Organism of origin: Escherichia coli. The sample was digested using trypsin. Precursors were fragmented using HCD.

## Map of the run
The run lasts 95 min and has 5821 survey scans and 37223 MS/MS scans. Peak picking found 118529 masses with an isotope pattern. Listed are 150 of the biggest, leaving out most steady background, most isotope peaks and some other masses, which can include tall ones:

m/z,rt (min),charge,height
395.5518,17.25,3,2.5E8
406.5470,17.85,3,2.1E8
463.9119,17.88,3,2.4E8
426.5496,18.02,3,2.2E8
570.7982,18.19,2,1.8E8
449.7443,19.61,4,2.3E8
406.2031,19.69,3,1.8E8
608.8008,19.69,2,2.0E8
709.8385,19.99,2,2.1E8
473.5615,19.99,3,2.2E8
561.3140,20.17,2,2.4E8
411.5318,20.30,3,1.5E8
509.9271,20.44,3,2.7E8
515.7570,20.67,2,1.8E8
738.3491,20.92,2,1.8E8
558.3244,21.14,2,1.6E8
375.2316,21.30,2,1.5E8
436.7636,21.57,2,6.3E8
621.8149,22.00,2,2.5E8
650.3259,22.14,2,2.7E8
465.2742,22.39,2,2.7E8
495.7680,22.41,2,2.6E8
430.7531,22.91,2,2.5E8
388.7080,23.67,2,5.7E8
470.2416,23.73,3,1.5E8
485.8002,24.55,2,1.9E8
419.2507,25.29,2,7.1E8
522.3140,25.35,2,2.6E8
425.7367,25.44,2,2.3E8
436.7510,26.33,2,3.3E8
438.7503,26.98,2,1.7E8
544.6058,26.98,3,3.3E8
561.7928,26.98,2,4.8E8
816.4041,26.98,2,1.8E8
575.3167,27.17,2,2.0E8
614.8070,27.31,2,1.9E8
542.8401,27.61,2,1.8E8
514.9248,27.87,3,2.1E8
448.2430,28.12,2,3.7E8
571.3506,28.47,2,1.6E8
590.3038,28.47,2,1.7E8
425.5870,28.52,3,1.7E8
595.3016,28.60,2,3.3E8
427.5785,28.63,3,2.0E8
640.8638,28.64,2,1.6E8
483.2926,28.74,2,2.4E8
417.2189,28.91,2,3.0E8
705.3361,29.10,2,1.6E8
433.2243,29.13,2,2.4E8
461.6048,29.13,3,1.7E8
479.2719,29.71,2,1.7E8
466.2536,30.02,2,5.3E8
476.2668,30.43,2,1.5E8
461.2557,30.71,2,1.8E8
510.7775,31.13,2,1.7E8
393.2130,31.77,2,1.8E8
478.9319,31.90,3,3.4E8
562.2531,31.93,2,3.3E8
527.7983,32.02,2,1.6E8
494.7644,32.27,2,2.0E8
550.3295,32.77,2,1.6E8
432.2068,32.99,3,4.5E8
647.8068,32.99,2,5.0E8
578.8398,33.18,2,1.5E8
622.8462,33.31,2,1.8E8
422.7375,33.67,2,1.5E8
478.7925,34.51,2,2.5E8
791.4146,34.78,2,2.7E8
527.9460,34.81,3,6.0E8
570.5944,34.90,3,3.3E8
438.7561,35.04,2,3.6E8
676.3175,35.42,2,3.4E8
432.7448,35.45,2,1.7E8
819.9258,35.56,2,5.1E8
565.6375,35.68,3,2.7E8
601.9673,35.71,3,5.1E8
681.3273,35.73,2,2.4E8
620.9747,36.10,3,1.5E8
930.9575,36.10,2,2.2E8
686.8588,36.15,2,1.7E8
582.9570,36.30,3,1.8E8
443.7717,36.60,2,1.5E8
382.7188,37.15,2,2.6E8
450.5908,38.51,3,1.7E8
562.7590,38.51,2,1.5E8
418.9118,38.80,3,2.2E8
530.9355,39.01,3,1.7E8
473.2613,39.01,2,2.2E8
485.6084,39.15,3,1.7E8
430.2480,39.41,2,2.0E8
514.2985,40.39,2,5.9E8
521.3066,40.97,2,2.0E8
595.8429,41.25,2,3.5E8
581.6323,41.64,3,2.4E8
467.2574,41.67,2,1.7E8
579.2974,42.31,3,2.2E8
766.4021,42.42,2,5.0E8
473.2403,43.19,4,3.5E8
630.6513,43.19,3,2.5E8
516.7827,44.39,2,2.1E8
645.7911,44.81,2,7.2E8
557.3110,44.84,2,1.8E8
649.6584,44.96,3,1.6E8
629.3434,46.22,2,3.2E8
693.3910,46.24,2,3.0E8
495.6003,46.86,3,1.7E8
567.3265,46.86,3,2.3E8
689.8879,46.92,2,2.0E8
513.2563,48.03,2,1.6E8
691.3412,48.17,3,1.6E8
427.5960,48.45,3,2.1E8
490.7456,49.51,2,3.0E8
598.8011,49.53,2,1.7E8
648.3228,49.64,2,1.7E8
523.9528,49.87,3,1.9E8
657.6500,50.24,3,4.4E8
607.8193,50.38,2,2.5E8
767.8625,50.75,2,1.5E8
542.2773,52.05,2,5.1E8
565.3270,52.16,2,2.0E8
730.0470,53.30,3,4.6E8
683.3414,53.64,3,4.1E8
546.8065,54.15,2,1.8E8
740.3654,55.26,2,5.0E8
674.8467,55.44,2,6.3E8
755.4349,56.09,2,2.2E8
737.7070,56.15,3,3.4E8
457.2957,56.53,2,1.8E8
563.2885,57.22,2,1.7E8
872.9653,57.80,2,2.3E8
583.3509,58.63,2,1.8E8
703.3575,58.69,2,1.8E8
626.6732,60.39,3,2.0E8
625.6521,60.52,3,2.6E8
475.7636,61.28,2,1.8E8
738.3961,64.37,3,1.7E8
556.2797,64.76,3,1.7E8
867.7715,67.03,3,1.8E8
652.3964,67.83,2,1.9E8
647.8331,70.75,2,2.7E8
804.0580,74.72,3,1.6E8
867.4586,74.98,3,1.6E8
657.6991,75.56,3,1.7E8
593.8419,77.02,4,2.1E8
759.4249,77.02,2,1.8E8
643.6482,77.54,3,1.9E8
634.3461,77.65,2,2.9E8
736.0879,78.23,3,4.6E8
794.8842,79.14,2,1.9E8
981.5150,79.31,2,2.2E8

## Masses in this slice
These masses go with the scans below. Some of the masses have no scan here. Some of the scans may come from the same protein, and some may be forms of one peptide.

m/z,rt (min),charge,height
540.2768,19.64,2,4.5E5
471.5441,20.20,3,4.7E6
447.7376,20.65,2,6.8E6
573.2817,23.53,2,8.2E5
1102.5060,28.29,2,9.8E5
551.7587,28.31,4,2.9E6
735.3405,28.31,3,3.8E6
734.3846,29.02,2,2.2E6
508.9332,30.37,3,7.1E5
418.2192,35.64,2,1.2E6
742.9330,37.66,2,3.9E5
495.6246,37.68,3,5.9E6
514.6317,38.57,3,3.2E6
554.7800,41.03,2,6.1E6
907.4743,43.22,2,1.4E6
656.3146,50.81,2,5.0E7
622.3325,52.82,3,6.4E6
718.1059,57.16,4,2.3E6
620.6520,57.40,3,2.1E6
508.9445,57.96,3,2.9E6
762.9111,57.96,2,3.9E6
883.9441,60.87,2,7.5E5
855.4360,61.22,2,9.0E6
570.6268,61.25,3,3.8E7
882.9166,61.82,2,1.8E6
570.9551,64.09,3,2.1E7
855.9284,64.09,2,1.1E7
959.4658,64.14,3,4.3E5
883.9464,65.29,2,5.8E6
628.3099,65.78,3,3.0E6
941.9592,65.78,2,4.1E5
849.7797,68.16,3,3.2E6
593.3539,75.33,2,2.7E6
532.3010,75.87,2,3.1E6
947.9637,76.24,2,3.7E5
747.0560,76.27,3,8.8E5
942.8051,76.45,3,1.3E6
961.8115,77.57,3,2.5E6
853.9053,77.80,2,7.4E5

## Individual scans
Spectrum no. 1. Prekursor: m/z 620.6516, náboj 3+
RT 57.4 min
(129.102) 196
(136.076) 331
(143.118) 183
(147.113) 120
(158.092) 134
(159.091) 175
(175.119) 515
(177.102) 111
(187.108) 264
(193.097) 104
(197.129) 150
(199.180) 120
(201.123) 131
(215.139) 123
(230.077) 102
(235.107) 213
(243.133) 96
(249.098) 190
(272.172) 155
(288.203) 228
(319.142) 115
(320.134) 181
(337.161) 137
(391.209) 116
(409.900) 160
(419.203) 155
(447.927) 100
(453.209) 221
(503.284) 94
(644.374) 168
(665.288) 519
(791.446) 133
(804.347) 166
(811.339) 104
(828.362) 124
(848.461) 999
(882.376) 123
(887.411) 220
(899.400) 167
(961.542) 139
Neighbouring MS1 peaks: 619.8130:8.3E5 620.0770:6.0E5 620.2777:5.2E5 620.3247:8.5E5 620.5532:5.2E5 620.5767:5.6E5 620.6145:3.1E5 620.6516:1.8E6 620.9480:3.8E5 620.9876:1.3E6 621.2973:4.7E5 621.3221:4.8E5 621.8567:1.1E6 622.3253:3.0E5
Proposed sequence: QHAVYDNAIGFNIELR
ID confidence: secure, 99%
Protein: LPS-assembly protein LptD (lptD, Q8XA13)
Peak identities:
ion	m/z
y1	175.119
y2	288.203
y5	644.374
y6	791.446
y7	848.461
y8	961.542
b3	337.161
b7	828.362
b8	899.400
y1-17	158.092
b2-17	249.098
b3-17	320.134
b4-17	419.203
b7-17	811.339
b8-17	882.376
IE-28 internal	215.139
DN internal	230.077
IE internal	243.133
GFN internal	319.142
immonium Y	136.076

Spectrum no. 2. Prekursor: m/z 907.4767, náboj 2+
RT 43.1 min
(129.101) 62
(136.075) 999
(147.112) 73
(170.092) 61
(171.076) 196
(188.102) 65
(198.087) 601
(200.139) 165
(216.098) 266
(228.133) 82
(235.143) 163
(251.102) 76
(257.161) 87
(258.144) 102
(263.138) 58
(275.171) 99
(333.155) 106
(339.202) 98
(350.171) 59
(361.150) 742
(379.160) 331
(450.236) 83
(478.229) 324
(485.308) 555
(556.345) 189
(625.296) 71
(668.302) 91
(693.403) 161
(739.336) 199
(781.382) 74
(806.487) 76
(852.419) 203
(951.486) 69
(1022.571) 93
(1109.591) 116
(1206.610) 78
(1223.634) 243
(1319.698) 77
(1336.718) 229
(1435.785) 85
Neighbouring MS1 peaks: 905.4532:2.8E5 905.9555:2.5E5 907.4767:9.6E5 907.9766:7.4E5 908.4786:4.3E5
Proposed sequence: [+57.0215]-ASYVLNSSELHAPLQK
ID confidence: favoured, 70%
Protein: D-alanyl-D-alanine carboxypeptidase DacA (dacA, P0AEB4), if the peptide is right
Peak identities:
ion	m/z
y1	147.112
y2	275.171
y4	485.308
y5	556.345
y6	693.403
y7	806.487
y10	1109.591
y11	1223.634
y12	1336.718
y13	1435.785
b2	216.098
b3	379.160
b4	478.229
y1-18	129.101
y2-18	257.161
y2-17	258.144
y11-17	1206.610
y12-17	1319.698
b2-18	198.087
b3-18	361.150
a2	188.102
a4	450.236
LN-28 internal	200.139
LN internal	228.133
YV-28 internal	235.143
SY internal	251.102
YV internal	263.138
PLQ internal	339.202
SYV internal	350.171
immonium Y	136.075

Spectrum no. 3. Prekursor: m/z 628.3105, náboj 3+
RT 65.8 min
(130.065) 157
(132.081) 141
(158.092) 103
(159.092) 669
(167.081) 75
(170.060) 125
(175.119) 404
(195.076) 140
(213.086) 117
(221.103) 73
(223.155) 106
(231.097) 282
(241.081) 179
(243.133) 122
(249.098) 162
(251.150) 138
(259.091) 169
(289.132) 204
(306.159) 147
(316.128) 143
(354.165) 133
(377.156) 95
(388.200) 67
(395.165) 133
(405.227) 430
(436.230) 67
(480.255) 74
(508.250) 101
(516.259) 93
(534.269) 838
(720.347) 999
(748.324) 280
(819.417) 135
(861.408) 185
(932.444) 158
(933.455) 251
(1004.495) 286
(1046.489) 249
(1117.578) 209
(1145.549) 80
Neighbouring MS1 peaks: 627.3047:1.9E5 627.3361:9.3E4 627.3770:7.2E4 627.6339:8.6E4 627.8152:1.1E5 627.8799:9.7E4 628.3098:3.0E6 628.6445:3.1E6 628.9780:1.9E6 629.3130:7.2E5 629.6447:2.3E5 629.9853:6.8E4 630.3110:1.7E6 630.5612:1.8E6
Proposed sequence: EELEQHLANVWEVMR
ID confidence: secure, 99%
Protein: L-serine dehydratase 2 (sdaB, P30744)
Peak identities:
ion	m/z
y1	175.119
y2	306.159
y3	405.227
y4	534.269
y5	720.347
y6	819.417
y7	933.455
y8	1004.495
y9	1117.578
b2	259.091
y1-17	158.092
y2-17	289.132
y3-17	388.200
y4-18	516.259
b2-18	241.081
b3-18	354.165
b6-18	748.324
b7-18	861.408
b8-18	932.444
b9-18	1046.489
b10-18	1145.549
a2	231.097
HL-28 internal	223.155
EL internal	243.133
HL internal	251.150
WE internal	316.128
EQH-18 internal	377.156
EQH internal	395.165
HLAN internal	436.230
LEQH internal	508.250
immonium W	159.092

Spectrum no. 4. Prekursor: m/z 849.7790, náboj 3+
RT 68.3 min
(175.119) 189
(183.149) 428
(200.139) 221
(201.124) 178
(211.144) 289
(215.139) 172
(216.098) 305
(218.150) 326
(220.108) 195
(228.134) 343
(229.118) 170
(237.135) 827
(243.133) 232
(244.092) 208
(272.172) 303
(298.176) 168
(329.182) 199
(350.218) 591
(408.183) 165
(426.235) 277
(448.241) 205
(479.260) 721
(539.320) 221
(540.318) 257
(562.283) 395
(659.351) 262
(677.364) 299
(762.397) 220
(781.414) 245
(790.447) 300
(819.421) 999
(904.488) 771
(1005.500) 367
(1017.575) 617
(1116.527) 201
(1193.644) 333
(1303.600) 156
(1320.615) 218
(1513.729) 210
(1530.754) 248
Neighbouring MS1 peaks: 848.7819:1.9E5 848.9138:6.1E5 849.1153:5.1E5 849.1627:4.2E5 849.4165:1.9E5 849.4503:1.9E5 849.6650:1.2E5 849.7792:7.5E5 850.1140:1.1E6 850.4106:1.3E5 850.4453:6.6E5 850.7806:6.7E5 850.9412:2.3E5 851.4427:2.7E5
Proposed sequence: VHLEPTINLPLSNNWGSINTEAK
ID confidence: secure, 99%
Protein: LPS-assembly protein LptD (lptD, Q8XA13)
Peak identities:
ion	m/z
y2	218.150
y4	448.241
y5	562.283
y7	762.397
y8	819.421
y9	1005.500
y12	1320.615
y14	1530.754
b2	237.135
b3	350.218
b4	479.260
b6	677.364
b7	790.447
b8	904.488
b9	1017.575
y2-18	200.139
y2-17	201.124
y3-18	329.182
y12-17	1303.600
y14-17	1513.729
b6-18	659.351
LP-28 internal	183.149
LP internal	211.144
TI internal	215.139
NT internal	216.098
IN internal	228.134
LE internal	243.133
PLS internal	298.176
PTIN internal	426.235
PTINL internal	539.320

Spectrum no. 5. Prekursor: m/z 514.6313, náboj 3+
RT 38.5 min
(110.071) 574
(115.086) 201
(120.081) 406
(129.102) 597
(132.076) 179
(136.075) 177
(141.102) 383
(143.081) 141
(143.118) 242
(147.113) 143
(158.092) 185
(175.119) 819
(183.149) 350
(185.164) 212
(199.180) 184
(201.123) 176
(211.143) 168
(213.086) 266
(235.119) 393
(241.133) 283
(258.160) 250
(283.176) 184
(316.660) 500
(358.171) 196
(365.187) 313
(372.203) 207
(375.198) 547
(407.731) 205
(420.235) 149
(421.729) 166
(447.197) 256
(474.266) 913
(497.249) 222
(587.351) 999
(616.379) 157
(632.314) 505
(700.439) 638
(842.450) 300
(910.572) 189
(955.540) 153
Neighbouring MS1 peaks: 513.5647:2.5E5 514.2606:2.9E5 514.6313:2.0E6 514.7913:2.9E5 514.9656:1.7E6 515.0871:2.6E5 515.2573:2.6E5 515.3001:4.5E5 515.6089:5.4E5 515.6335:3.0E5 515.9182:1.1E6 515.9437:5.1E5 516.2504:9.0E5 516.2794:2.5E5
Proposed sequence: KPH[+57.0215]PDPLLLVAER
ID confidence: uncertain, 55%
Alternatives: [+57.0215]-KPHPDPLLLVAER (outside chance, 10%)
Protein: Phosphoglycolate phosphatase (gph, P58422), if the peptide is right
Peak identities for the leading candidate:
ion	m/z
y1	175.119
y3	375.198
y4	474.266
y5	587.351
y6	700.439
y8	910.572
b3	420.235
b5	632.314
b5(2+)	316.660
b6(2+)	365.187
b7	842.450
b7(2+)	421.729
b8	955.540
y1-17	158.092
y3-17	358.171
PL-28 internal	183.149
PL internal	211.143
PD internal	213.086
immonium H	110.071

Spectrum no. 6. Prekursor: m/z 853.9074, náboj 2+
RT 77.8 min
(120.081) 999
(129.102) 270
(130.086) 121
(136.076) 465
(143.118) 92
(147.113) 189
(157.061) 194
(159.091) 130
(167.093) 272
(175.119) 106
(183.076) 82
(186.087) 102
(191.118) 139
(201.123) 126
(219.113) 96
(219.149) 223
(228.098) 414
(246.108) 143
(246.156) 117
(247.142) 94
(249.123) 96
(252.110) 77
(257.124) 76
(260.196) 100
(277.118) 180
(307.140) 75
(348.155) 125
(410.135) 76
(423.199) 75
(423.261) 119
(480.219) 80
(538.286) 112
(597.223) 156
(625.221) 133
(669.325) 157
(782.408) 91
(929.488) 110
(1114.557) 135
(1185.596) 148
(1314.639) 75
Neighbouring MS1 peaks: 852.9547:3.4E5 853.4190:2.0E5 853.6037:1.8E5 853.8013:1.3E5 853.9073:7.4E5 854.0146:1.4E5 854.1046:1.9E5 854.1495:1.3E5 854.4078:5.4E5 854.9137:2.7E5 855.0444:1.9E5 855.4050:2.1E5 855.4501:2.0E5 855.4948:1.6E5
Proposed sequence: SSAFEAGQFIMDYLK
ID confidence: secure, 99%
Protein: Molybdopterin synthase catalytic subunit (moaE, P30749)
Peak identities:
ion	m/z
y1	147.113
y2	260.196
y3	423.261
y4	538.286
y5	669.325
y6	782.408
y9	1114.557
y10	1185.596
y11	1314.639
b3	246.108
y1-18	129.102
y1-17	130.086
b2-18	157.061
b3-18	228.098
GQ internal	186.087
AF-28 internal	191.118
AF internal	219.113
FE-28 internal	249.123
AGQ internal	257.124
FE internal	277.118
AFE internal	348.155
MDY internal	410.135
immonium F	120.081
immonium Y	136.076

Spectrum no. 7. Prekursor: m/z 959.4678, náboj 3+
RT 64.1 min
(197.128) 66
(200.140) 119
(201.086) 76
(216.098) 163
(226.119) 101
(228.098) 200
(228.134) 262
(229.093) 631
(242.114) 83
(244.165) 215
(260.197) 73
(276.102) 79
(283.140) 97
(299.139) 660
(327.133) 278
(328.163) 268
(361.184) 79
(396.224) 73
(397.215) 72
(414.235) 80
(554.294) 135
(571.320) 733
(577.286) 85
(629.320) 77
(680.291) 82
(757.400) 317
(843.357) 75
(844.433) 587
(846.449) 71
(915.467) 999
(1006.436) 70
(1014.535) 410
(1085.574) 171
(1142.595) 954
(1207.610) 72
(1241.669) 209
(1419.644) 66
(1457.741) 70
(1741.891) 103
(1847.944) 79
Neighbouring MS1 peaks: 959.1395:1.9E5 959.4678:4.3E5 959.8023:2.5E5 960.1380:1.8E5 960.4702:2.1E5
Proposed sequence: YYSTAEQYKN[+0.9840]GISQVGAVASWPIADR selected as M+1
ID confidence: probable, 85%
Protein: LPS-assembly protein LptD (lptD, Q8XA13)
Peak identities:
ion	m/z
y3	361.184
y5	571.320
y6	757.400
y7	844.433
y8	915.467
y9	1014.535
y10	1085.574
y11	1142.595
y12	1241.669
y17	1741.891
b2	327.133
b7	843.357
b12	1419.644
y5-17	554.294
a2	299.139
QV-28 internal	200.140
AE internal	201.086
SQ internal	216.098
QV internal	228.134
KN[+0.9840]GI internal	414.235

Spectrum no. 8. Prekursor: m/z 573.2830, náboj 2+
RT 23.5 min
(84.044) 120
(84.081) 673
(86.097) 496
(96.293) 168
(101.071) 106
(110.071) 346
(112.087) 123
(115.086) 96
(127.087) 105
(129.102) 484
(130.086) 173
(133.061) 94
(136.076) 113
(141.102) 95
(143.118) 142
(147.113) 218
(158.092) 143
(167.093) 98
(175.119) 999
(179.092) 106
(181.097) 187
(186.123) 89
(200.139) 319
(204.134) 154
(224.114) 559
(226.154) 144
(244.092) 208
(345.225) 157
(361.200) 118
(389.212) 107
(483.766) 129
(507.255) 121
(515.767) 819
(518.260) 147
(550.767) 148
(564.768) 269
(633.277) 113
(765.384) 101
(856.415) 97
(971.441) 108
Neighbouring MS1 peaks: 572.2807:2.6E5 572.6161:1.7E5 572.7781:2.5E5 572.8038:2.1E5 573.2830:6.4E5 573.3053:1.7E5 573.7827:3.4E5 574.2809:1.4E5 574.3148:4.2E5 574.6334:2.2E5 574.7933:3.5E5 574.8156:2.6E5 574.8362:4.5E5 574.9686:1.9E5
Proposed sequence: N[+0.9840]QLRDEVDR
ID confidence: secure, 98%
Protein: RNA polymerase-binding transcription factor DksA (dksA, P0ABS3)
Peak identities:
ion	m/z
y1	175.119
y3	389.212
y4	518.260
y5	633.277
y8(2+)	515.767
b2	244.092
b7	856.415
b8	971.441
y1-17	158.092
y8-17(2+)	507.255
parent-17(2+)	564.768
immonium E-18	84.044
immonium L/I	86.097
immonium Q	101.071
immonium R-17	112.087

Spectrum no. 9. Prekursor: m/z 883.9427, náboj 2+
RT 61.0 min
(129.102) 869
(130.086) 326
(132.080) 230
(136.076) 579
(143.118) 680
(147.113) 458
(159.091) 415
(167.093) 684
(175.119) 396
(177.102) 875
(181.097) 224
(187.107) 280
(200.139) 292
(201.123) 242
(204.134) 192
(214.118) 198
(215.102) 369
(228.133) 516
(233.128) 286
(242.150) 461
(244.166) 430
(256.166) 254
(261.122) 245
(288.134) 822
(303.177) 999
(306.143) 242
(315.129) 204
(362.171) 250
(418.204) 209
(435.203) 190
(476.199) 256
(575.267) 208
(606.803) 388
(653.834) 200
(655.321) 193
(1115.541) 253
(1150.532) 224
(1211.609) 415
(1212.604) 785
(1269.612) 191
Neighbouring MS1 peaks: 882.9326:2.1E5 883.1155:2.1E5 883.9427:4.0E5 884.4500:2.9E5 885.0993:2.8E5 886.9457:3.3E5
Proposed sequence: DVFVH[+57.0215]FSAIQTNGFK
ID confidence: uncertain, 40%
Protein: Cold shock-like protein CspE (cspE, P0A974), if the peptide is right
Peak identities:
ion	m/z
y1	147.113
y11(2+)	653.834
b2	215.102
b3	362.171
b5	655.321
y1-18	129.102
y1-17	130.086
a2	187.107

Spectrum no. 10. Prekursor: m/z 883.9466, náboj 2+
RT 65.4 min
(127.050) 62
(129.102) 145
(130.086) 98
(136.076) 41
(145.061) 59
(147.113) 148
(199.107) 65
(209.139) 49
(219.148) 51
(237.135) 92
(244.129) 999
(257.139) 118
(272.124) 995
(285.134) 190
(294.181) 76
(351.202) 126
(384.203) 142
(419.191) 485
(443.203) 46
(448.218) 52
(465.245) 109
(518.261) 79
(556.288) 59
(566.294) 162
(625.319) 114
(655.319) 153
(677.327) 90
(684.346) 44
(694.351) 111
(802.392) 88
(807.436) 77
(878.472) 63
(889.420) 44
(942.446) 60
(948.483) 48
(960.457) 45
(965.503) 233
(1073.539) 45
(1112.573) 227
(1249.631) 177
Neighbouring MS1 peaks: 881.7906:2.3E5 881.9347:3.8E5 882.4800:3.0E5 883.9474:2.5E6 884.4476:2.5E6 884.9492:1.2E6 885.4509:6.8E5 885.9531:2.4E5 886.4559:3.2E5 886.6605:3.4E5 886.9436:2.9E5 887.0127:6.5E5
Proposed sequence: [+57.0215]-DVFVHFSAIQTNGFK
ID confidence: favoured, 70%
Protein: Cold shock-like protein CspE (cspE, P0A974), if the peptide is right
Peak identities:
ion	m/z
y1	147.113
y2	294.181
y3	351.202
y4	465.245
y5	566.294
y6	694.351
y7	807.436
y8	878.472
y9	965.503
y10	1112.573
y11	1249.631
y11(2+)	625.319
b2	272.124
b3	419.191
b4	518.261
b5	655.319
b6	802.392
b7	889.420
b8	960.457
b9	1073.539
y1-18	129.102
y1-17	130.086
y4-17	448.218
y6-17	677.327
y9-17	948.483
b8-18	942.446
a1	145.061
a2	244.129
VH-28 internal	209.139
VH internal	237.135
HF-28 internal	257.139
HF internal	285.134
FVH internal	384.203
HFSA internal	443.203

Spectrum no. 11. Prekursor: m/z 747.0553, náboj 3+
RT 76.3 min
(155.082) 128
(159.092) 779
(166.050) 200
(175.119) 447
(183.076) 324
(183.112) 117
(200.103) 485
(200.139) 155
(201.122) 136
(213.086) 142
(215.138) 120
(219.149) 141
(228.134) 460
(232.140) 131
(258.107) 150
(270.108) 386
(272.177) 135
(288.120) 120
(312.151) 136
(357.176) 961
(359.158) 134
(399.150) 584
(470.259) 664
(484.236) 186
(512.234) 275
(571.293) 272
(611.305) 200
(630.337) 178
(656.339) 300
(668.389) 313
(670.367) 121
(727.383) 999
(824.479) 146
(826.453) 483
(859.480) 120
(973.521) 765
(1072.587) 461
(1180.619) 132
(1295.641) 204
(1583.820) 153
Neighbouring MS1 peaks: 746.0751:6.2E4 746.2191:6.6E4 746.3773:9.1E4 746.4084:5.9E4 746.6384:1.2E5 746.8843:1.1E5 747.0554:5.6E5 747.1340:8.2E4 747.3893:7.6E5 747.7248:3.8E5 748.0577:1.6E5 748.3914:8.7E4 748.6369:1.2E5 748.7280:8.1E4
Proposed sequence: [+57.0215]-IGELWPGDEIVFVGVTSAHR
ID confidence: favoured, 75%
Protein: Molybdopterin synthase catalytic subunit (moaE, P30749), if the peptide is right
Peak identities:
ion	m/z
y1	175.119
y5	571.293
y6	670.367
y7	727.383
y8	826.453
y9	973.521
y10	1072.587
y15	1583.820
b2	228.134
b3	357.176
b4	470.259
b5	656.339
a2	200.139
PG internal	155.082
VT-18 internal	183.112
VT internal	201.122
PGD internal	270.108
PGDE internal	399.150
PGDEI internal	512.234
PGDEIV internal	611.305
immonium W	159.092

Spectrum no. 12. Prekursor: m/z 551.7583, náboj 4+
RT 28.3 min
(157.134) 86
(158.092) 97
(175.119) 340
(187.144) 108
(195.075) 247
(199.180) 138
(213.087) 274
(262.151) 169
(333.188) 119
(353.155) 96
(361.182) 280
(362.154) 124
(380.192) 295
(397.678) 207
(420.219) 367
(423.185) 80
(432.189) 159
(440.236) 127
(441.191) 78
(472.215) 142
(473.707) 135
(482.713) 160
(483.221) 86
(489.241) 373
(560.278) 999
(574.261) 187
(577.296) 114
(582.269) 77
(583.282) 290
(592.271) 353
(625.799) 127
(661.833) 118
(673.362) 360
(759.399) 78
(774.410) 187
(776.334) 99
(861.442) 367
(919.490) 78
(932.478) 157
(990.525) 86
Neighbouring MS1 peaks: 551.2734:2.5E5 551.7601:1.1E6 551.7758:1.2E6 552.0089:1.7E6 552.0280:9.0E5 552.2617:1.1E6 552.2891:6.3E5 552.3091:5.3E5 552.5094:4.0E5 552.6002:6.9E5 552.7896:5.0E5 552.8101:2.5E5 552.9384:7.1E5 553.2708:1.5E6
Proposed sequence: NTHFQTVHGLDADGQYSSAR
ID confidence: probable, 90%
Protein: D-alanyl-D-alanine carboxypeptidase DacA (dacA, P0AEB4)
Peak identities:
ion	m/z
y1	175.119
y3	333.188
y4	420.219
y5	583.282
b3	353.155
b11(2+)	625.799
y1-17	158.092

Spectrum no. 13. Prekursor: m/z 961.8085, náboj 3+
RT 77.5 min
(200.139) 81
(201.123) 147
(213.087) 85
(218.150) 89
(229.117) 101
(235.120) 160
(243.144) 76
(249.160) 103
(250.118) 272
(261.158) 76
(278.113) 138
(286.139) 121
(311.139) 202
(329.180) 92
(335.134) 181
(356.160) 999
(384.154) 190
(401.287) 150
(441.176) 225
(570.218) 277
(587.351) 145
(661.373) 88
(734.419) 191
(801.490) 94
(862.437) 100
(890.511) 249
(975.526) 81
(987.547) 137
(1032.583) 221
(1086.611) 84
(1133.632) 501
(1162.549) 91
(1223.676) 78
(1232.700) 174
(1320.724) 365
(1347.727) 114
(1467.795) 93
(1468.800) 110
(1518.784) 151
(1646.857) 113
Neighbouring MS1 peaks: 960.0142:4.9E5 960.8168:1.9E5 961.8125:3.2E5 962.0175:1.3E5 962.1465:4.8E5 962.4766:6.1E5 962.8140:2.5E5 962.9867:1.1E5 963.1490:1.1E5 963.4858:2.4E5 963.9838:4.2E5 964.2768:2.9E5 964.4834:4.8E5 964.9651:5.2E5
Proposed sequence: [+57.0215]-YYGEVAEEGTFLFPHVADTLGALQAK
ID confidence: uncertain, 40%
Protein: Phosphoglycolate phosphatase (gph, P58422), if the peptide is right
Peak identities:
ion	m/z
y2	218.150
y6	587.351
y8	801.490
y10	987.547
y11	1086.611
y12	1223.676
y13	1320.724
y14	1467.795
b2	384.154
b3	441.176
b4	570.218
y2-18	200.139
y2-17	201.123
y3-17	329.180
a2	356.160
EV internal	229.117
PH internal	235.120
FL internal	261.158
GEV internal	286.139
y14 M+1	1468.800

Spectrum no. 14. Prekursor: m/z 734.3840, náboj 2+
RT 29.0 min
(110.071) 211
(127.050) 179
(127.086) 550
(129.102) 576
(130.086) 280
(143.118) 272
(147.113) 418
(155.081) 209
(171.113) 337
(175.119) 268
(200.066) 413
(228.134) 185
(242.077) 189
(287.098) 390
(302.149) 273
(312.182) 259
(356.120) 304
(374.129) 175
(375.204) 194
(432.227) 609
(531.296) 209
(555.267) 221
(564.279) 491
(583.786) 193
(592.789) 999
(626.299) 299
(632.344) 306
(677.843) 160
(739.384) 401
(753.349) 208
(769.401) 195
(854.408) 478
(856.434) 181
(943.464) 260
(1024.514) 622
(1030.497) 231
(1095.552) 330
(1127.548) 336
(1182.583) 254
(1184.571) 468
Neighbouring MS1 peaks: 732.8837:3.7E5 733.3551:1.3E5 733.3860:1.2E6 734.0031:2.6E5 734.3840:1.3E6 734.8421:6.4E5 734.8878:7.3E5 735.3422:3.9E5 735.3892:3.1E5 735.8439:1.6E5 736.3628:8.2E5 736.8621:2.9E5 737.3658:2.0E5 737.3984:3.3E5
Proposed sequence: IGIGPSSSHTVGPMK
ID confidence: secure, 99%
Protein: L-serine dehydratase 2 (sdaB, P30744)
Peak identities:
ion	m/z
y1	147.113
y3	375.204
y4	432.227
y5	531.296
y6	632.344
y7	769.401
y8	856.434
y9	943.464
y10	1030.497
y11	1127.548
y11(2+)	564.279
y12	1184.571
y12(2+)	592.789
y14(2+)	677.843
b2	171.113
y1-18	129.102
y1-17	130.086
y12-18(2+)	583.786
a2	143.118
GP-28 internal	127.086
GP internal	155.081
GIG internal	228.134
immonium H	110.071

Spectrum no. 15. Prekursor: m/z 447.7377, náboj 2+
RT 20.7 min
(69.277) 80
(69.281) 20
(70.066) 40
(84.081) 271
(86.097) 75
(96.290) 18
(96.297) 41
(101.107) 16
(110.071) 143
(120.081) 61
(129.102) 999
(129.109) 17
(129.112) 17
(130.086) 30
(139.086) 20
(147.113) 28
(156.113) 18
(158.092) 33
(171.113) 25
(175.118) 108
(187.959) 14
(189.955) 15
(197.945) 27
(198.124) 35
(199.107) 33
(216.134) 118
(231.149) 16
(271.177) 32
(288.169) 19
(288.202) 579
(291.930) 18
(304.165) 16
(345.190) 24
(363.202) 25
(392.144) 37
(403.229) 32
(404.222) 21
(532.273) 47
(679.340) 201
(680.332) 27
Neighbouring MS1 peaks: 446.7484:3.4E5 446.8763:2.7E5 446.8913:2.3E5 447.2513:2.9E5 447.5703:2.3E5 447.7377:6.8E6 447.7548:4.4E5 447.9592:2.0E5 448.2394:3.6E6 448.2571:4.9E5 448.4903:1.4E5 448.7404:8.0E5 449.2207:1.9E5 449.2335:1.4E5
Proposed sequence: SKFEDIR
ID confidence: secure, 99%
Protein: Phosphoglycolate phosphatase (gph, P58422)
Peak identities:
ion	m/z
y1	175.118
y2	288.202
y3	403.229
y4	532.273
y5	679.340
y6(2+)	404.222
b2	216.134
b3	363.202
y1-17	158.092
y2-17	271.177
b2-18	198.124
b2-17	199.107
b3-18	345.190
FED internal	392.144
immonium K-17	84.081
immonium L/I	86.097
immonium K	101.107
immonium F	120.081
immonium R	129.112

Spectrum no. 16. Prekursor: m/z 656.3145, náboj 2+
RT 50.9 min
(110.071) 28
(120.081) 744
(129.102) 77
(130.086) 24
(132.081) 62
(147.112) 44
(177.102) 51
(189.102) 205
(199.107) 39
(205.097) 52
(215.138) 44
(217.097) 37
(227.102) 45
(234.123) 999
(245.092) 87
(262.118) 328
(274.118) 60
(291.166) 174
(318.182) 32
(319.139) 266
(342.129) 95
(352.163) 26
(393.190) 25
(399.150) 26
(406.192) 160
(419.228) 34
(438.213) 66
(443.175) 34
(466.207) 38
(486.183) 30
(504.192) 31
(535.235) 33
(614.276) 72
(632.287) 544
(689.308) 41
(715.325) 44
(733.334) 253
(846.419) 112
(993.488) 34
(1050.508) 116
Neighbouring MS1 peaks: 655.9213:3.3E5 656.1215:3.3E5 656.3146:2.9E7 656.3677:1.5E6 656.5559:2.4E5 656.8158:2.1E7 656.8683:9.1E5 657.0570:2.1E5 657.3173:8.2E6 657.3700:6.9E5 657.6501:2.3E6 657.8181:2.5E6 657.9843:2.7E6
Proposed sequence: [+57.0215]-GFGFITPEDGSK
ID confidence: favoured, 70%
Protein: Cold shock-like protein CspE (cspE, P0A974), if the peptide is right
Peak identities:
ion	m/z
y1	147.112
y3	291.166
y4	406.192
y5	535.235
y6	632.287
y7	733.334
y8	846.419
y9	993.488
y10	1050.508
b2	262.118
b3	319.139
b4	466.207
y1-18	129.102
y1-17	130.086
y6-18	614.276
y7-18	715.325
a2	234.123
a4	438.213
FG-28 internal	177.102
TP internal	199.107
FG internal	205.097
IT internal	215.138
PE internal	227.102
GFI internal	318.182
PED internal	342.129
FGF internal	352.163
PEDG internal	399.150
GFIT internal	419.228
TPED internal	443.175
PEDGS internal	486.183
immonium F	120.081

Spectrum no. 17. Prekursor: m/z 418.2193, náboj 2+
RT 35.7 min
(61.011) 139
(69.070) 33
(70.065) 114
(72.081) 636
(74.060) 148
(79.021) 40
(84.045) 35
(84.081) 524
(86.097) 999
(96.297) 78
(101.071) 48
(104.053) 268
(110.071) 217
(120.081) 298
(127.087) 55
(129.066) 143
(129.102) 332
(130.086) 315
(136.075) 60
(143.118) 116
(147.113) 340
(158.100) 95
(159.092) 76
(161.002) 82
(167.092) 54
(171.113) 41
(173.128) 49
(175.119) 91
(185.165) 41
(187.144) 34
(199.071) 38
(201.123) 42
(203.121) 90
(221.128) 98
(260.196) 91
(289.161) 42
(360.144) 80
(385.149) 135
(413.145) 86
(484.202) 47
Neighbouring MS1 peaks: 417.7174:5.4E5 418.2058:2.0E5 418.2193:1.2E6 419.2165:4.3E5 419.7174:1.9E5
Proposed sequence: no reliable match

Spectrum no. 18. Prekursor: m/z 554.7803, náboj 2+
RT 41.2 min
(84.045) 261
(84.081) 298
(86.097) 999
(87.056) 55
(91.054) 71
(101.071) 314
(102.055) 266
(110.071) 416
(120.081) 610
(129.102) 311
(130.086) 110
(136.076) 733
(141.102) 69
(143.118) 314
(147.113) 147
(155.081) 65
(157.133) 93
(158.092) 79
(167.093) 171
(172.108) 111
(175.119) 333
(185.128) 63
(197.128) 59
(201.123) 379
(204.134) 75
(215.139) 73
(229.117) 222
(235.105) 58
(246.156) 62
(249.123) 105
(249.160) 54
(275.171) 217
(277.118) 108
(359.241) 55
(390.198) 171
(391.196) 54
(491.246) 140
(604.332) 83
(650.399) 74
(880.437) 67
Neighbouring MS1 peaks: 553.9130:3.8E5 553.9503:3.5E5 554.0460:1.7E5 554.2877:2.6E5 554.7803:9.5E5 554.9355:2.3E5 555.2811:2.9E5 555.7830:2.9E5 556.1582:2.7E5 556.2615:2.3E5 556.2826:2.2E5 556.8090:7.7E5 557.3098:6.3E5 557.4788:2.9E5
Proposed sequence: VEFEITN[+0.9840]GAK
ID confidence: secure, 99%
Protein: Cold shock-like protein CspE (cspE, P0A974)
Peak identities:
ion	m/z
y1	147.113
y3	275.171
y4	390.198
y5	491.246
y6	604.332
y8	880.437
b2	229.117
y1-18	129.102
y1-17	130.086
a2	201.123
immonium E-18	84.045
immonium K-17	84.081
immonium L/I	86.097
immonium E	102.055
immonium F	120.081

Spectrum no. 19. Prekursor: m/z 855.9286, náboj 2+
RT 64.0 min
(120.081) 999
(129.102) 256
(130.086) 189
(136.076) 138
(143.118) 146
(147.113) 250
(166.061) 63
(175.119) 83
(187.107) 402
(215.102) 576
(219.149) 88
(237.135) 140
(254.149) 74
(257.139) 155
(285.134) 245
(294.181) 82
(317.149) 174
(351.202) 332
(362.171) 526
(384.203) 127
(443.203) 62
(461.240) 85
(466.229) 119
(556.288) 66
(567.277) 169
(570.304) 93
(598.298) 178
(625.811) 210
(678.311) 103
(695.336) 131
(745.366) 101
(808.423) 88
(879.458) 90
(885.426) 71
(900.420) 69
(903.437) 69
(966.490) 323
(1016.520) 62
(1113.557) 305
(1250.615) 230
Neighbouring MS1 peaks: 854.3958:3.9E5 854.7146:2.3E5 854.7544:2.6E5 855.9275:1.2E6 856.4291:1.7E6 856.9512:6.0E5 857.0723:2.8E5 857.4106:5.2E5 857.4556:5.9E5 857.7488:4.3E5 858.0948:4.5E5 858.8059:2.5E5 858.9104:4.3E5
Proposed sequence: DVFVHFSAIQTN[+0.9840]GFK
ID confidence: secure, 99%
Protein: Cold shock-like protein CspE (cspE, P0A974)
Peak identities:
ion	m/z
y1	147.113
y2	294.181
y3	351.202
y4	466.229
y5	567.277
y6	695.336
y7	808.423
y8	879.458
y9	966.490
y10	1113.557
y11	1250.615
y11(2+)	625.811
b2	215.102
b3	362.171
b4	461.240
b5	598.298
b6	745.366
b8	903.437
b9	1016.520
y1-18	129.102
y1-17	130.086
y6-17	678.311
b8-18	885.426
a2	187.107
a5	570.304
VH internal	237.135
HF-28 internal	257.139
HF internal	285.134
FVH internal	384.203
HFSA internal	443.203
immonium F	120.081

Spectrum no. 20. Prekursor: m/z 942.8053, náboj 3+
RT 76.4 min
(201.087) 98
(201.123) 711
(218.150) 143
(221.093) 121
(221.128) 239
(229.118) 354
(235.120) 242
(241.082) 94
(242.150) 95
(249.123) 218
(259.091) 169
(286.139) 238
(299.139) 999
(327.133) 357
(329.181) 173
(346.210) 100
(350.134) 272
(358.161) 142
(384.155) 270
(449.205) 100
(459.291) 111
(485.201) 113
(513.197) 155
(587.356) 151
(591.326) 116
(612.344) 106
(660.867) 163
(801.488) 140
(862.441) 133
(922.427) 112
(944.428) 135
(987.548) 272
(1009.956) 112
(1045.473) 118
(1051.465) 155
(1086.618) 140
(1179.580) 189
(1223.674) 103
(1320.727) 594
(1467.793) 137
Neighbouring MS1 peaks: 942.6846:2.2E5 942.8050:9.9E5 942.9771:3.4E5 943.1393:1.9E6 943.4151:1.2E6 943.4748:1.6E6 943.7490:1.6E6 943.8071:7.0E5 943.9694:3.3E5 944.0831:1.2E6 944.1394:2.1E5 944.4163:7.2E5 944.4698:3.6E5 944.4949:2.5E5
Proposed sequence: YYGEVAEEGTFLFPHVADTLGALQAK
ID confidence: secure, 99%
Protein: Phosphoglycolate phosphatase (gph, P58422)
Peak identities:
ion	m/z
y2	218.150
y3	346.210
y4	459.291
y6	587.356
y8	801.488
y10	987.548
y11	1086.618
y12	1223.674
y12(2+)	612.344
y13	1320.727
y13(2+)	660.867
y14	1467.793
b2	327.133
b3	384.155
b4	513.197
y2-17	201.123
y3-17	329.181
a2	299.139
a4	485.201
AE internal	201.087
YG internal	221.093
TF-28 internal	221.128
EV internal	229.118
PH internal	235.120
EE-18 internal	241.082
LQ internal	242.150
TF internal	249.123
EE internal	259.091
GEV internal	286.139
YGE internal	350.134
YGEV internal	449.205

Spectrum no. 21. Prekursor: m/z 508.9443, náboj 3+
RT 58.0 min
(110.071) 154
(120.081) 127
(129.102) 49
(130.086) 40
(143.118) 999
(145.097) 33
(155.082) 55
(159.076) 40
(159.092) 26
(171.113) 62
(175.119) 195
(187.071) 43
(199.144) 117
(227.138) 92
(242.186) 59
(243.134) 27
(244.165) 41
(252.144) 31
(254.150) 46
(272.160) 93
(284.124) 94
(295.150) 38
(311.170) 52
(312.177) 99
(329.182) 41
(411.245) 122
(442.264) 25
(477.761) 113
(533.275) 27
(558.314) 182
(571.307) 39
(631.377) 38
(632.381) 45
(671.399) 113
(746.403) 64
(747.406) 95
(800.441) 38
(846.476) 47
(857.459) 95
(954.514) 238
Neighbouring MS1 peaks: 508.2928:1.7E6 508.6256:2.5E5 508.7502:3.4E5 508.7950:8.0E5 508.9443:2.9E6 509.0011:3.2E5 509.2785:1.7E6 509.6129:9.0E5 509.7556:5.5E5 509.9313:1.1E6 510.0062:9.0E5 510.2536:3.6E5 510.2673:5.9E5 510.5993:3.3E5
Proposed sequence: [+57.0215]-LTGLEPGELFVHR
ID confidence: probable, 90%
Protein: Carbonic anhydrase 2 (can, P61517)
Peak identities:
ion	m/z
y1	175.119
y2	312.177
y3	411.245
y4	558.314
y5	671.399
y6	800.441
y7	857.459
y8	954.514
y8(2+)	477.761
b1	171.113
b2	272.160
b3	329.182
b4	442.264
b5	571.307
y2-17	295.150
y9-18(2+)	533.275
b2-18	254.150
b3-18	311.170
a1	143.118
a2	244.165
PG internal	155.082
TG internal	159.076
GE internal	187.071
LE internal	243.134
EPG internal	284.124
immonium H	110.071
immonium F	120.081

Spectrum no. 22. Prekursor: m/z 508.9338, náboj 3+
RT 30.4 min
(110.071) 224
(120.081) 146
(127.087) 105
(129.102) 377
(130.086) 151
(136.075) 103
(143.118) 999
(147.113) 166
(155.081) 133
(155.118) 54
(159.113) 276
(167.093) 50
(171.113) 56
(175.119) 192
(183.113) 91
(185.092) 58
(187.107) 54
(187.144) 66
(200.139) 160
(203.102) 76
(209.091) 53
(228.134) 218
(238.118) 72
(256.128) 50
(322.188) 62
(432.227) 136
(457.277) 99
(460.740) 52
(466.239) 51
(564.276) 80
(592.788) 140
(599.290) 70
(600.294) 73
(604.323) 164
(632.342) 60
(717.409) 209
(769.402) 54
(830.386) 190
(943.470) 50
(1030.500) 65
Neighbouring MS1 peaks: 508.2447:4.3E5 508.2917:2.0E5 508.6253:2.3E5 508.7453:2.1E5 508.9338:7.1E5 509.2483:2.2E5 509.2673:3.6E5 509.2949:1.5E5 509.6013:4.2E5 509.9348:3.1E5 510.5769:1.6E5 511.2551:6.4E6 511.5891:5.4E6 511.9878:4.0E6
Against scan 14, the neutral mass is about 57.03 Da heavier. The peaks in common include scan 14's y1, y4, y6, y7, y9, y10, y11(2+) and y12(2+). Moved by the same mass: scan 14's b2 to 228.134.
Proposed sequence: [+57.0215]-IGIGPSSSHTVGPMK
ID confidence: probable, 85%
Protein: L-serine dehydratase 2 (sdaB, P30744)
Peak identities:
ion	m/z
y1	147.113
y4	432.227
y6	632.342
y7	769.402
y9	943.470
y10	1030.500
y11(2+)	564.276
y12(2+)	592.788
b1	171.113
b2	228.134
y1-18	129.102
y1-17	130.086
a1	143.118
a2	200.139
GP-28 internal	127.087
GP internal	155.081
PS internal	185.092
immonium H	110.071

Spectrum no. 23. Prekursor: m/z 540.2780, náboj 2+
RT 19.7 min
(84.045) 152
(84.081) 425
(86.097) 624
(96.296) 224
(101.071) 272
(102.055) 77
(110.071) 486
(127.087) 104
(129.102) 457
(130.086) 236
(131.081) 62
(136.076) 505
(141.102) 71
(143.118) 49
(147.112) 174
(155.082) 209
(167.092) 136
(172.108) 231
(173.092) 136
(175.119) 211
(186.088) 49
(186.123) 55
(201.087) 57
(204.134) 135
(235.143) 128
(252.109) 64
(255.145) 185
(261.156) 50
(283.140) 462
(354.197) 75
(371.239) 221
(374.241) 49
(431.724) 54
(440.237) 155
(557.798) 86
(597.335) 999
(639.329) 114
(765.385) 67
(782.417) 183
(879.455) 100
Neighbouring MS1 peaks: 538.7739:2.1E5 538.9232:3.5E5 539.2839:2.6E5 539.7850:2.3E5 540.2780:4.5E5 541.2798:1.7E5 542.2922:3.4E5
Proposed sequence: EAPGQPEPVR
ID confidence: secure, 99%
Protein: LPS-assembly protein LptD (lptD, Q8XA13)
Peak identities:
ion	m/z
y1	175.119
y3	371.239
y5	597.335
y7	782.417
y8(2+)	440.237
b2	201.087
y6-18(2+)	354.197
y7-17	765.385
y8-17(2+)	431.724
a1	102.055
a2	173.092
PGQ internal	283.140
immonium E-18	84.045
immonium Q	101.071

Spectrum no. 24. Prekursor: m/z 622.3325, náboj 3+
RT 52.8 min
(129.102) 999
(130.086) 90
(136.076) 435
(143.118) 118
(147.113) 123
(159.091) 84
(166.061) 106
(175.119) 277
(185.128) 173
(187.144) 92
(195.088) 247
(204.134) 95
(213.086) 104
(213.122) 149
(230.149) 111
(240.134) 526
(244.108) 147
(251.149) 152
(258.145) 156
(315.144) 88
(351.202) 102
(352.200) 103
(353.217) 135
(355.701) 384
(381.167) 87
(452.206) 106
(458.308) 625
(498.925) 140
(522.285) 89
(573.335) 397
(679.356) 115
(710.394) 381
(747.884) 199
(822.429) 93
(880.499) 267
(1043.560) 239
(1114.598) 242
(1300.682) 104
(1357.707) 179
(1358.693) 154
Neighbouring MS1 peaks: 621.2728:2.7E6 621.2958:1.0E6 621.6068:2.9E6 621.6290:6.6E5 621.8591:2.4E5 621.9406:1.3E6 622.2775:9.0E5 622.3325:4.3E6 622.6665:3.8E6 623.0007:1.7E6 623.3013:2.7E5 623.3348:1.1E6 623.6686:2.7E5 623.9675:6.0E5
Proposed sequence: [+57.0215]-VTIHGWAYGIHDGLLR
ID confidence: favoured, 70%
Protein: Carbonic anhydrase 2 (can, P61517), if the peptide is right
Peak identities:
ion	m/z
y1	175.119
y4	458.308
y5	573.335
y6	710.394
y6(2+)	355.701
y8	880.499
y9	1043.560
y9(2+)	522.285
y10	1114.598
y11	1300.682
y12	1357.707
y12(2+)	679.356
y13(2+)	747.884
y13(3+)	498.925
b2	258.145
b7	822.429
b2-18	240.134
b3-18	353.217
a1	129.102
a2	230.149
HG internal	195.088
GW internal	244.108
IH internal	251.149
GWA internal	315.144
TIH internal	352.200
HGW internal	381.167
HGWA internal	452.206
immonium Y	136.076
immonium W	159.091

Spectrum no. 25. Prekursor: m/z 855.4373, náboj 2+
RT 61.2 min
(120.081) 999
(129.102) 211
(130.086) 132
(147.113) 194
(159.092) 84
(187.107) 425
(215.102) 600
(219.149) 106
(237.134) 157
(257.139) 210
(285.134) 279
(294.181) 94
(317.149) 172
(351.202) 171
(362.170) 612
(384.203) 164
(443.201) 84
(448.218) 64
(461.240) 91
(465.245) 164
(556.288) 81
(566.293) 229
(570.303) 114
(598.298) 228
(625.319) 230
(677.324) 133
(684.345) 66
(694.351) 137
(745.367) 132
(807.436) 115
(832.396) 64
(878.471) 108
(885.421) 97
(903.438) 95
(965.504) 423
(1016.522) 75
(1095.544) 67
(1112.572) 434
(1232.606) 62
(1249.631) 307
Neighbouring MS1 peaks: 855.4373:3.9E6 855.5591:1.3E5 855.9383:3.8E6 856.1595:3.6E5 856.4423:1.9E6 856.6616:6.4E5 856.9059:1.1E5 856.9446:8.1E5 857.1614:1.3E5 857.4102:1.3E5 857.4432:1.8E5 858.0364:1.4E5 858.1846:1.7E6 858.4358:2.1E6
Against scan 19, the neutral mass is about 0.98 Da lighter. The peaks in common include that scan's b4, b5, b6, b8, b9, y1, y2 and y3. Moved by the same mass: that scan's y4 to 465.245, y5 to 566.293, y6 to 694.351, y7 to 807.436, y8 to 878.471.
Proposed sequence: DVFVHFSAIQTNGFK
ID confidence: secure, 99%
Protein: Cold shock-like protein CspE (cspE, P0A974)
Peak identities:
ion	m/z
y1	147.113
y2	294.181
y3	351.202
y4	465.245
y5	566.293
y6	694.351
y7	807.436
y8	878.471
y9	965.504
y10	1112.572
y11	1249.631
y11(2+)	625.319
b2	215.102
b3	362.170
b4	461.240
b5	598.298
b6	745.367
b7	832.396
b8	903.438
b9	1016.522
y1-18	129.102
y1-17	130.086
y4-17	448.218
y6-17	677.324
y10-17	1095.544
y11-17	1232.606
b8-18	885.421
a2	187.107
a5	570.303
VH internal	237.134
HF-28 internal	257.139
HF internal	285.134
FVH internal	384.203
HFSA internal	443.201
immonium F	120.081

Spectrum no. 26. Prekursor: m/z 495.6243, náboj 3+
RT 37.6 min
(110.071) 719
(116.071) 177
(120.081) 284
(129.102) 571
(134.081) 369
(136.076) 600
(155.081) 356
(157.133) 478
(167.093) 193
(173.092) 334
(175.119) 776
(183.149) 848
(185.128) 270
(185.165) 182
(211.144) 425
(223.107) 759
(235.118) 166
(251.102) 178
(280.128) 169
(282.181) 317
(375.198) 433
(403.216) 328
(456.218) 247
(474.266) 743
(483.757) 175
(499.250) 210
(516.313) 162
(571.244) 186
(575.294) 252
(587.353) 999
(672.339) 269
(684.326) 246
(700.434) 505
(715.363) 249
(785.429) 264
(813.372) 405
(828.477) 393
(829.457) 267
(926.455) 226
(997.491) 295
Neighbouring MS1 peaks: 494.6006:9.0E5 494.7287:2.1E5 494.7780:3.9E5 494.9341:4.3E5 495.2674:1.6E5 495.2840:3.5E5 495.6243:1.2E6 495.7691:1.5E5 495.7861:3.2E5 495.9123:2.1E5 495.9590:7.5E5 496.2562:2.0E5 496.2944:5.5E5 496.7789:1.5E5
Proposed sequence: KPHPDPLLLVAER
ID confidence: secure, 99%
Protein: Phosphoglycolate phosphatase (gph, P58422)
Peak identities:
ion	m/z
y1	175.119
y3	375.198
y4	474.266
y5	587.353
y6	700.434
b5	575.294
b6	672.339
b7	785.429
immonium H	110.071

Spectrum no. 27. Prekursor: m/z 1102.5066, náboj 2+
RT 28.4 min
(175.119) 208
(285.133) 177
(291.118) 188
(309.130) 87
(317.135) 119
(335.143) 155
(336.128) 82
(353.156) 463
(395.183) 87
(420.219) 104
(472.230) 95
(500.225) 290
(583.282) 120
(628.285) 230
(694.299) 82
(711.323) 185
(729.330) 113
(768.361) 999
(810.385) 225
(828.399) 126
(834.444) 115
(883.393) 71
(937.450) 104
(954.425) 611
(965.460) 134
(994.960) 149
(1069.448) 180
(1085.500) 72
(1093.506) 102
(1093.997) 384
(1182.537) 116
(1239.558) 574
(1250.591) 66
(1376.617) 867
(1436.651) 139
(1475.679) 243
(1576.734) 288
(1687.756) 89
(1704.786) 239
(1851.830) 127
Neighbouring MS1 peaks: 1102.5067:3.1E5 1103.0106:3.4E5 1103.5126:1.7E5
Same neutral mass as scan 12, in a different charge state and at about the same time. The peaks in common include that scan's b3, y1, y4 and y5.
Proposed sequence: NTHFQTVHGLDADGQYSSAR
ID confidence: secure, 99%
Protein: D-alanyl-D-alanine carboxypeptidase DacA (dacA, P0AEB4)
Peak identities:
ion	m/z
y1	175.119
y4	420.219
y5	583.282
y7	768.361
y8	883.393
y9	954.425
y10	1069.448
y11	1182.537
y12	1239.558
y13	1376.617
y14	1475.679
y15	1576.734
y16	1704.786
y18(2+)	994.960
b3	353.156
b4	500.225
b5	628.285
b6	729.330
b7	828.399
b8	965.460
b11	1250.591
b13	1436.651
y16-17	1687.756
b3-18	335.143
b3-17	336.128
b6-18	711.323
b7-18	810.385
a4	472.230
parent-18(2+)	1093.506
parent-17(2+)	1093.997
HF internal	285.133

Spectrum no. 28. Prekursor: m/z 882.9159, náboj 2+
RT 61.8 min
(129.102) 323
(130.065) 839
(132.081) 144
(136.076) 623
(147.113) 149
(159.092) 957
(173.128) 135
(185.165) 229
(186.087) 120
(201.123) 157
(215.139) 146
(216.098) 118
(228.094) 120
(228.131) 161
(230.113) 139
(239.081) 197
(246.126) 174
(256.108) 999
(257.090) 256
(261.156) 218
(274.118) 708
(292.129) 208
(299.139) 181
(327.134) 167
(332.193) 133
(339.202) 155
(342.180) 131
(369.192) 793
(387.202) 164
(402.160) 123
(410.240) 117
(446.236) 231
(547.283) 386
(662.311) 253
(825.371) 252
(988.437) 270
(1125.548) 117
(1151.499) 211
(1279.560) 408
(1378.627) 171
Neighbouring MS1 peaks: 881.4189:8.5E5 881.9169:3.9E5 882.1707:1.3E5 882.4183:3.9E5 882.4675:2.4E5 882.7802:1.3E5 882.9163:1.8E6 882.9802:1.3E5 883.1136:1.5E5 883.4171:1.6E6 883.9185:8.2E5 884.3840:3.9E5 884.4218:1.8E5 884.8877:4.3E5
Proposed sequence: WSIVGAYYYDTNANK
ID confidence: secure, 99%
Protein: LPS-assembly protein LptD (lptD, Q8XA13)
Peak identities:
ion	m/z
y1	147.113
y2	261.156
y3	332.193
y4	446.236
y5	547.283
y6	662.311
y7	825.371
y8	988.437
y9	1151.499
y11	1279.560
y12	1378.627
b2	274.118
b3	387.202
y1-18	129.102
b2-18	256.108
b3-18	369.192
a2	246.126
SI-28 internal	173.128
NA internal	186.087
SI internal	201.123
TN internal	216.098
GAY internal	292.129
YY-28 internal	299.139
YY internal	327.134
DTNA internal	402.160
immonium Y	136.076
immonium W	159.092

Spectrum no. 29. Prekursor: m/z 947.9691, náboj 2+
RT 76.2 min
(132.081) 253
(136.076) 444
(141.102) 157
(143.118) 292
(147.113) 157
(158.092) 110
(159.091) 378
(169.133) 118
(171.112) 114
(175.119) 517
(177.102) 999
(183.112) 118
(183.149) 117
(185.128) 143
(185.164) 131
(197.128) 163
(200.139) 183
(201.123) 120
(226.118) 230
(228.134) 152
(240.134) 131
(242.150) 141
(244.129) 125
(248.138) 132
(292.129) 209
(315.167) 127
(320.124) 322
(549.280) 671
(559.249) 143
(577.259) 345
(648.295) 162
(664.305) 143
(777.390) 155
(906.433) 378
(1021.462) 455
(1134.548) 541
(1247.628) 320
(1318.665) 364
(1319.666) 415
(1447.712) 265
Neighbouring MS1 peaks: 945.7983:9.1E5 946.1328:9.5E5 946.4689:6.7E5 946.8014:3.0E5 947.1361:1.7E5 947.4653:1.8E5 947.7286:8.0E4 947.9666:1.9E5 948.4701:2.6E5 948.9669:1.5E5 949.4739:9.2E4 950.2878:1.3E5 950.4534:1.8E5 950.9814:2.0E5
Proposed sequence: unknown

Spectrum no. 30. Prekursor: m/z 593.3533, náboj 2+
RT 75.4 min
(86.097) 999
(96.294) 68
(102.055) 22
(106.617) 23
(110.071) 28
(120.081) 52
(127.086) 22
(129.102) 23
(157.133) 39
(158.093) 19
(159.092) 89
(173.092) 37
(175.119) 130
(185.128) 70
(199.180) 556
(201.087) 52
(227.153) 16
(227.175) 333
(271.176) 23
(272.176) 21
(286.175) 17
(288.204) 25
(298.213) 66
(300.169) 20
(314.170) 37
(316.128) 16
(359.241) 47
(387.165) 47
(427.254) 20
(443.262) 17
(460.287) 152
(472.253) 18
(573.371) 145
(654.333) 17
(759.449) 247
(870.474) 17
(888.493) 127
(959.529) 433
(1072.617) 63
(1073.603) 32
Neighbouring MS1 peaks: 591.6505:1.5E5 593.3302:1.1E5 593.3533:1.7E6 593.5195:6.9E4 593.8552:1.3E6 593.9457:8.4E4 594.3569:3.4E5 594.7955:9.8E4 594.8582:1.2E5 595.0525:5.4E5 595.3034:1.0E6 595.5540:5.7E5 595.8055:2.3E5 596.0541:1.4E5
Proposed sequence: ILAEWLTALR
ID confidence: secure, 99%
Protein: Pyridoxine/pyridoxal/pyridoxamine kinase (pdxK, Q8XBL0)
Peak identities:
ion	m/z
y1	175.119
y2	288.204
y3	359.241
y4	460.287
y5	573.371
y6	759.449
y7	888.493
y8	959.529
y9	1072.617
b2	227.175
b3	298.213
b4	427.254
y1-17	158.093
y2-17	271.176
y4-17	443.262
y7-18	870.474
a2	199.180
LA-28 internal	157.133
TA internal	173.092
LA internal	185.128
AE internal	201.087
WL-28 internal	272.176
LTA internal	286.175
WL internal	300.169
LAE internal	314.170
EW internal	316.128
AEW internal	387.165
WLTA internal	472.253
immonium L/I	86.097
immonium E	102.055
immonium W	159.092

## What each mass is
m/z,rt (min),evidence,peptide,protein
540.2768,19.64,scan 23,EAPGQPEPVR,lptD
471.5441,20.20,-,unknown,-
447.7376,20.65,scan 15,SKFEDIR,gph
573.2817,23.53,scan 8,N[+0.9840]QLRDEVDR,dksA
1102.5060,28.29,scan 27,NTHFQTVHGLDADGQYSSAR,dacA
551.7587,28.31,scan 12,NTHFQTVHGLDADGQYSSAR,dacA
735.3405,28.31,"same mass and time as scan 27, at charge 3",NTHFQTVHGLDADGQYSSAR,dacA
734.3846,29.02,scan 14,IGIGPSSSHTVGPMK,sdaB
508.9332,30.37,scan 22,[+57.0215]-IGIGPSSSHTVGPMK,sdaB
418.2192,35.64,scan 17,unknown,-
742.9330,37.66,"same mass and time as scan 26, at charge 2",KPHPDPLLLVAER,gph
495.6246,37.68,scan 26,KPHPDPLLLVAER,gph
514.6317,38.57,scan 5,KPH[+57.0215]PDPLLLVAER (uncertain),"gph, if the peptide is right"
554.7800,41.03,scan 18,VEFEITN[+0.9840]GAK,cspE
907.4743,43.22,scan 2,[+57.0215]-ASYVLNSSELHAPLQK (uncertain),"dacA, if the peptide is right"
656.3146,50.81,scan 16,[+57.0215]-GFGFITPEDGSK (uncertain),"cspE, if the peptide is right"
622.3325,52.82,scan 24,[+57.0215]-VTIHGWAYGIHDGLLR (uncertain),"can, if the peptide is right"
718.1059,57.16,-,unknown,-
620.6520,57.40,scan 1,QHAVYDNAIGFNIELR,lptD
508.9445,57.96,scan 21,[+57.0215]-LTGLEPGELFVHR,can
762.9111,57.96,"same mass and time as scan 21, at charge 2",[+57.0215]-LTGLEPGELFVHR,can
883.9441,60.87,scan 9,DVFVH[+57.0215]FSAIQTNGFK (only a guess),"cspE, if the peptide is right"
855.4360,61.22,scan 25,DVFVHFSAIQTNGFK,cspE
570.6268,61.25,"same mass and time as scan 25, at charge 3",DVFVHFSAIQTNGFK,cspE
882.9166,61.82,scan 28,WSIVGAYYYDTNANK,lptD
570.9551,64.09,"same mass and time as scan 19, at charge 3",DVFVHFSAIQTN[+0.9840]GFK,cspE
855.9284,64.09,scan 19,DVFVHFSAIQTN[+0.9840]GFK,cspE
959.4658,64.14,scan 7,YYSTAEQYKN[+0.9840]GISQVGAVASWPIADR selected as M+1,lptD
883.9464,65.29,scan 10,[+57.0215]-DVFVHFSAIQTNGFK (uncertain),"cspE, if the peptide is right"
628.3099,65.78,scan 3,EELEQHLANVWEVMR,sdaB
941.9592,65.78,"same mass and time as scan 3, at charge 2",EELEQHLANVWEVMR,sdaB
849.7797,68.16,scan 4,VHLEPTINLPLSNNWGSINTEAK,lptD
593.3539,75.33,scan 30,ILAEWLTALR,pdxK
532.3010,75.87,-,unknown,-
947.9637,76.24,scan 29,unknown,-
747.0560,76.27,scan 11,[+57.0215]-IGELWPGDEIVFVGVTSAHR (uncertain),"moaE, if the peptide is right"
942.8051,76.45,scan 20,YYGEVAEEGTFLFPHVADTLGALQAK,gph
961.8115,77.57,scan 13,[+57.0215]-YYGEVAEEGTFLFPHVADTLGALQAK (only a guess),"gph, if the peptide is right"
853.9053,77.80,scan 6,SSAFEAGQFIMDYLK,moaE

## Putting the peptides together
- Scans 1, 4, 7, 23 and 28: 5 peptides of LPS-assembly protein LptD (lptD, Q8XA13). These scans cover residues 93-102, 430-452, 671-711 and 744-759 of its 784 residues.
- Scans 3, 14 and 22: 2 peptides of L-serine dehydratase 2 (sdaB, P30744). These scans cover residues 10-24 and 203-217 of its 455 residues.
- Scans 15, 20 and 26: 3 peptides of Phosphoglycolate phosphatase (gph, P58422). These scans cover residues 2-8, 101-126 and 167-179 of its 252 residues. Scans 5 and 13 may belong here too.
- Scans 18, 19 and 25: 2 peptides of Cold shock-like protein CspE (cspE, P0A974). These scans cover residues 28-42 and 50-59 of its 69 residues. Scans 9, 10 and 16 may belong here too.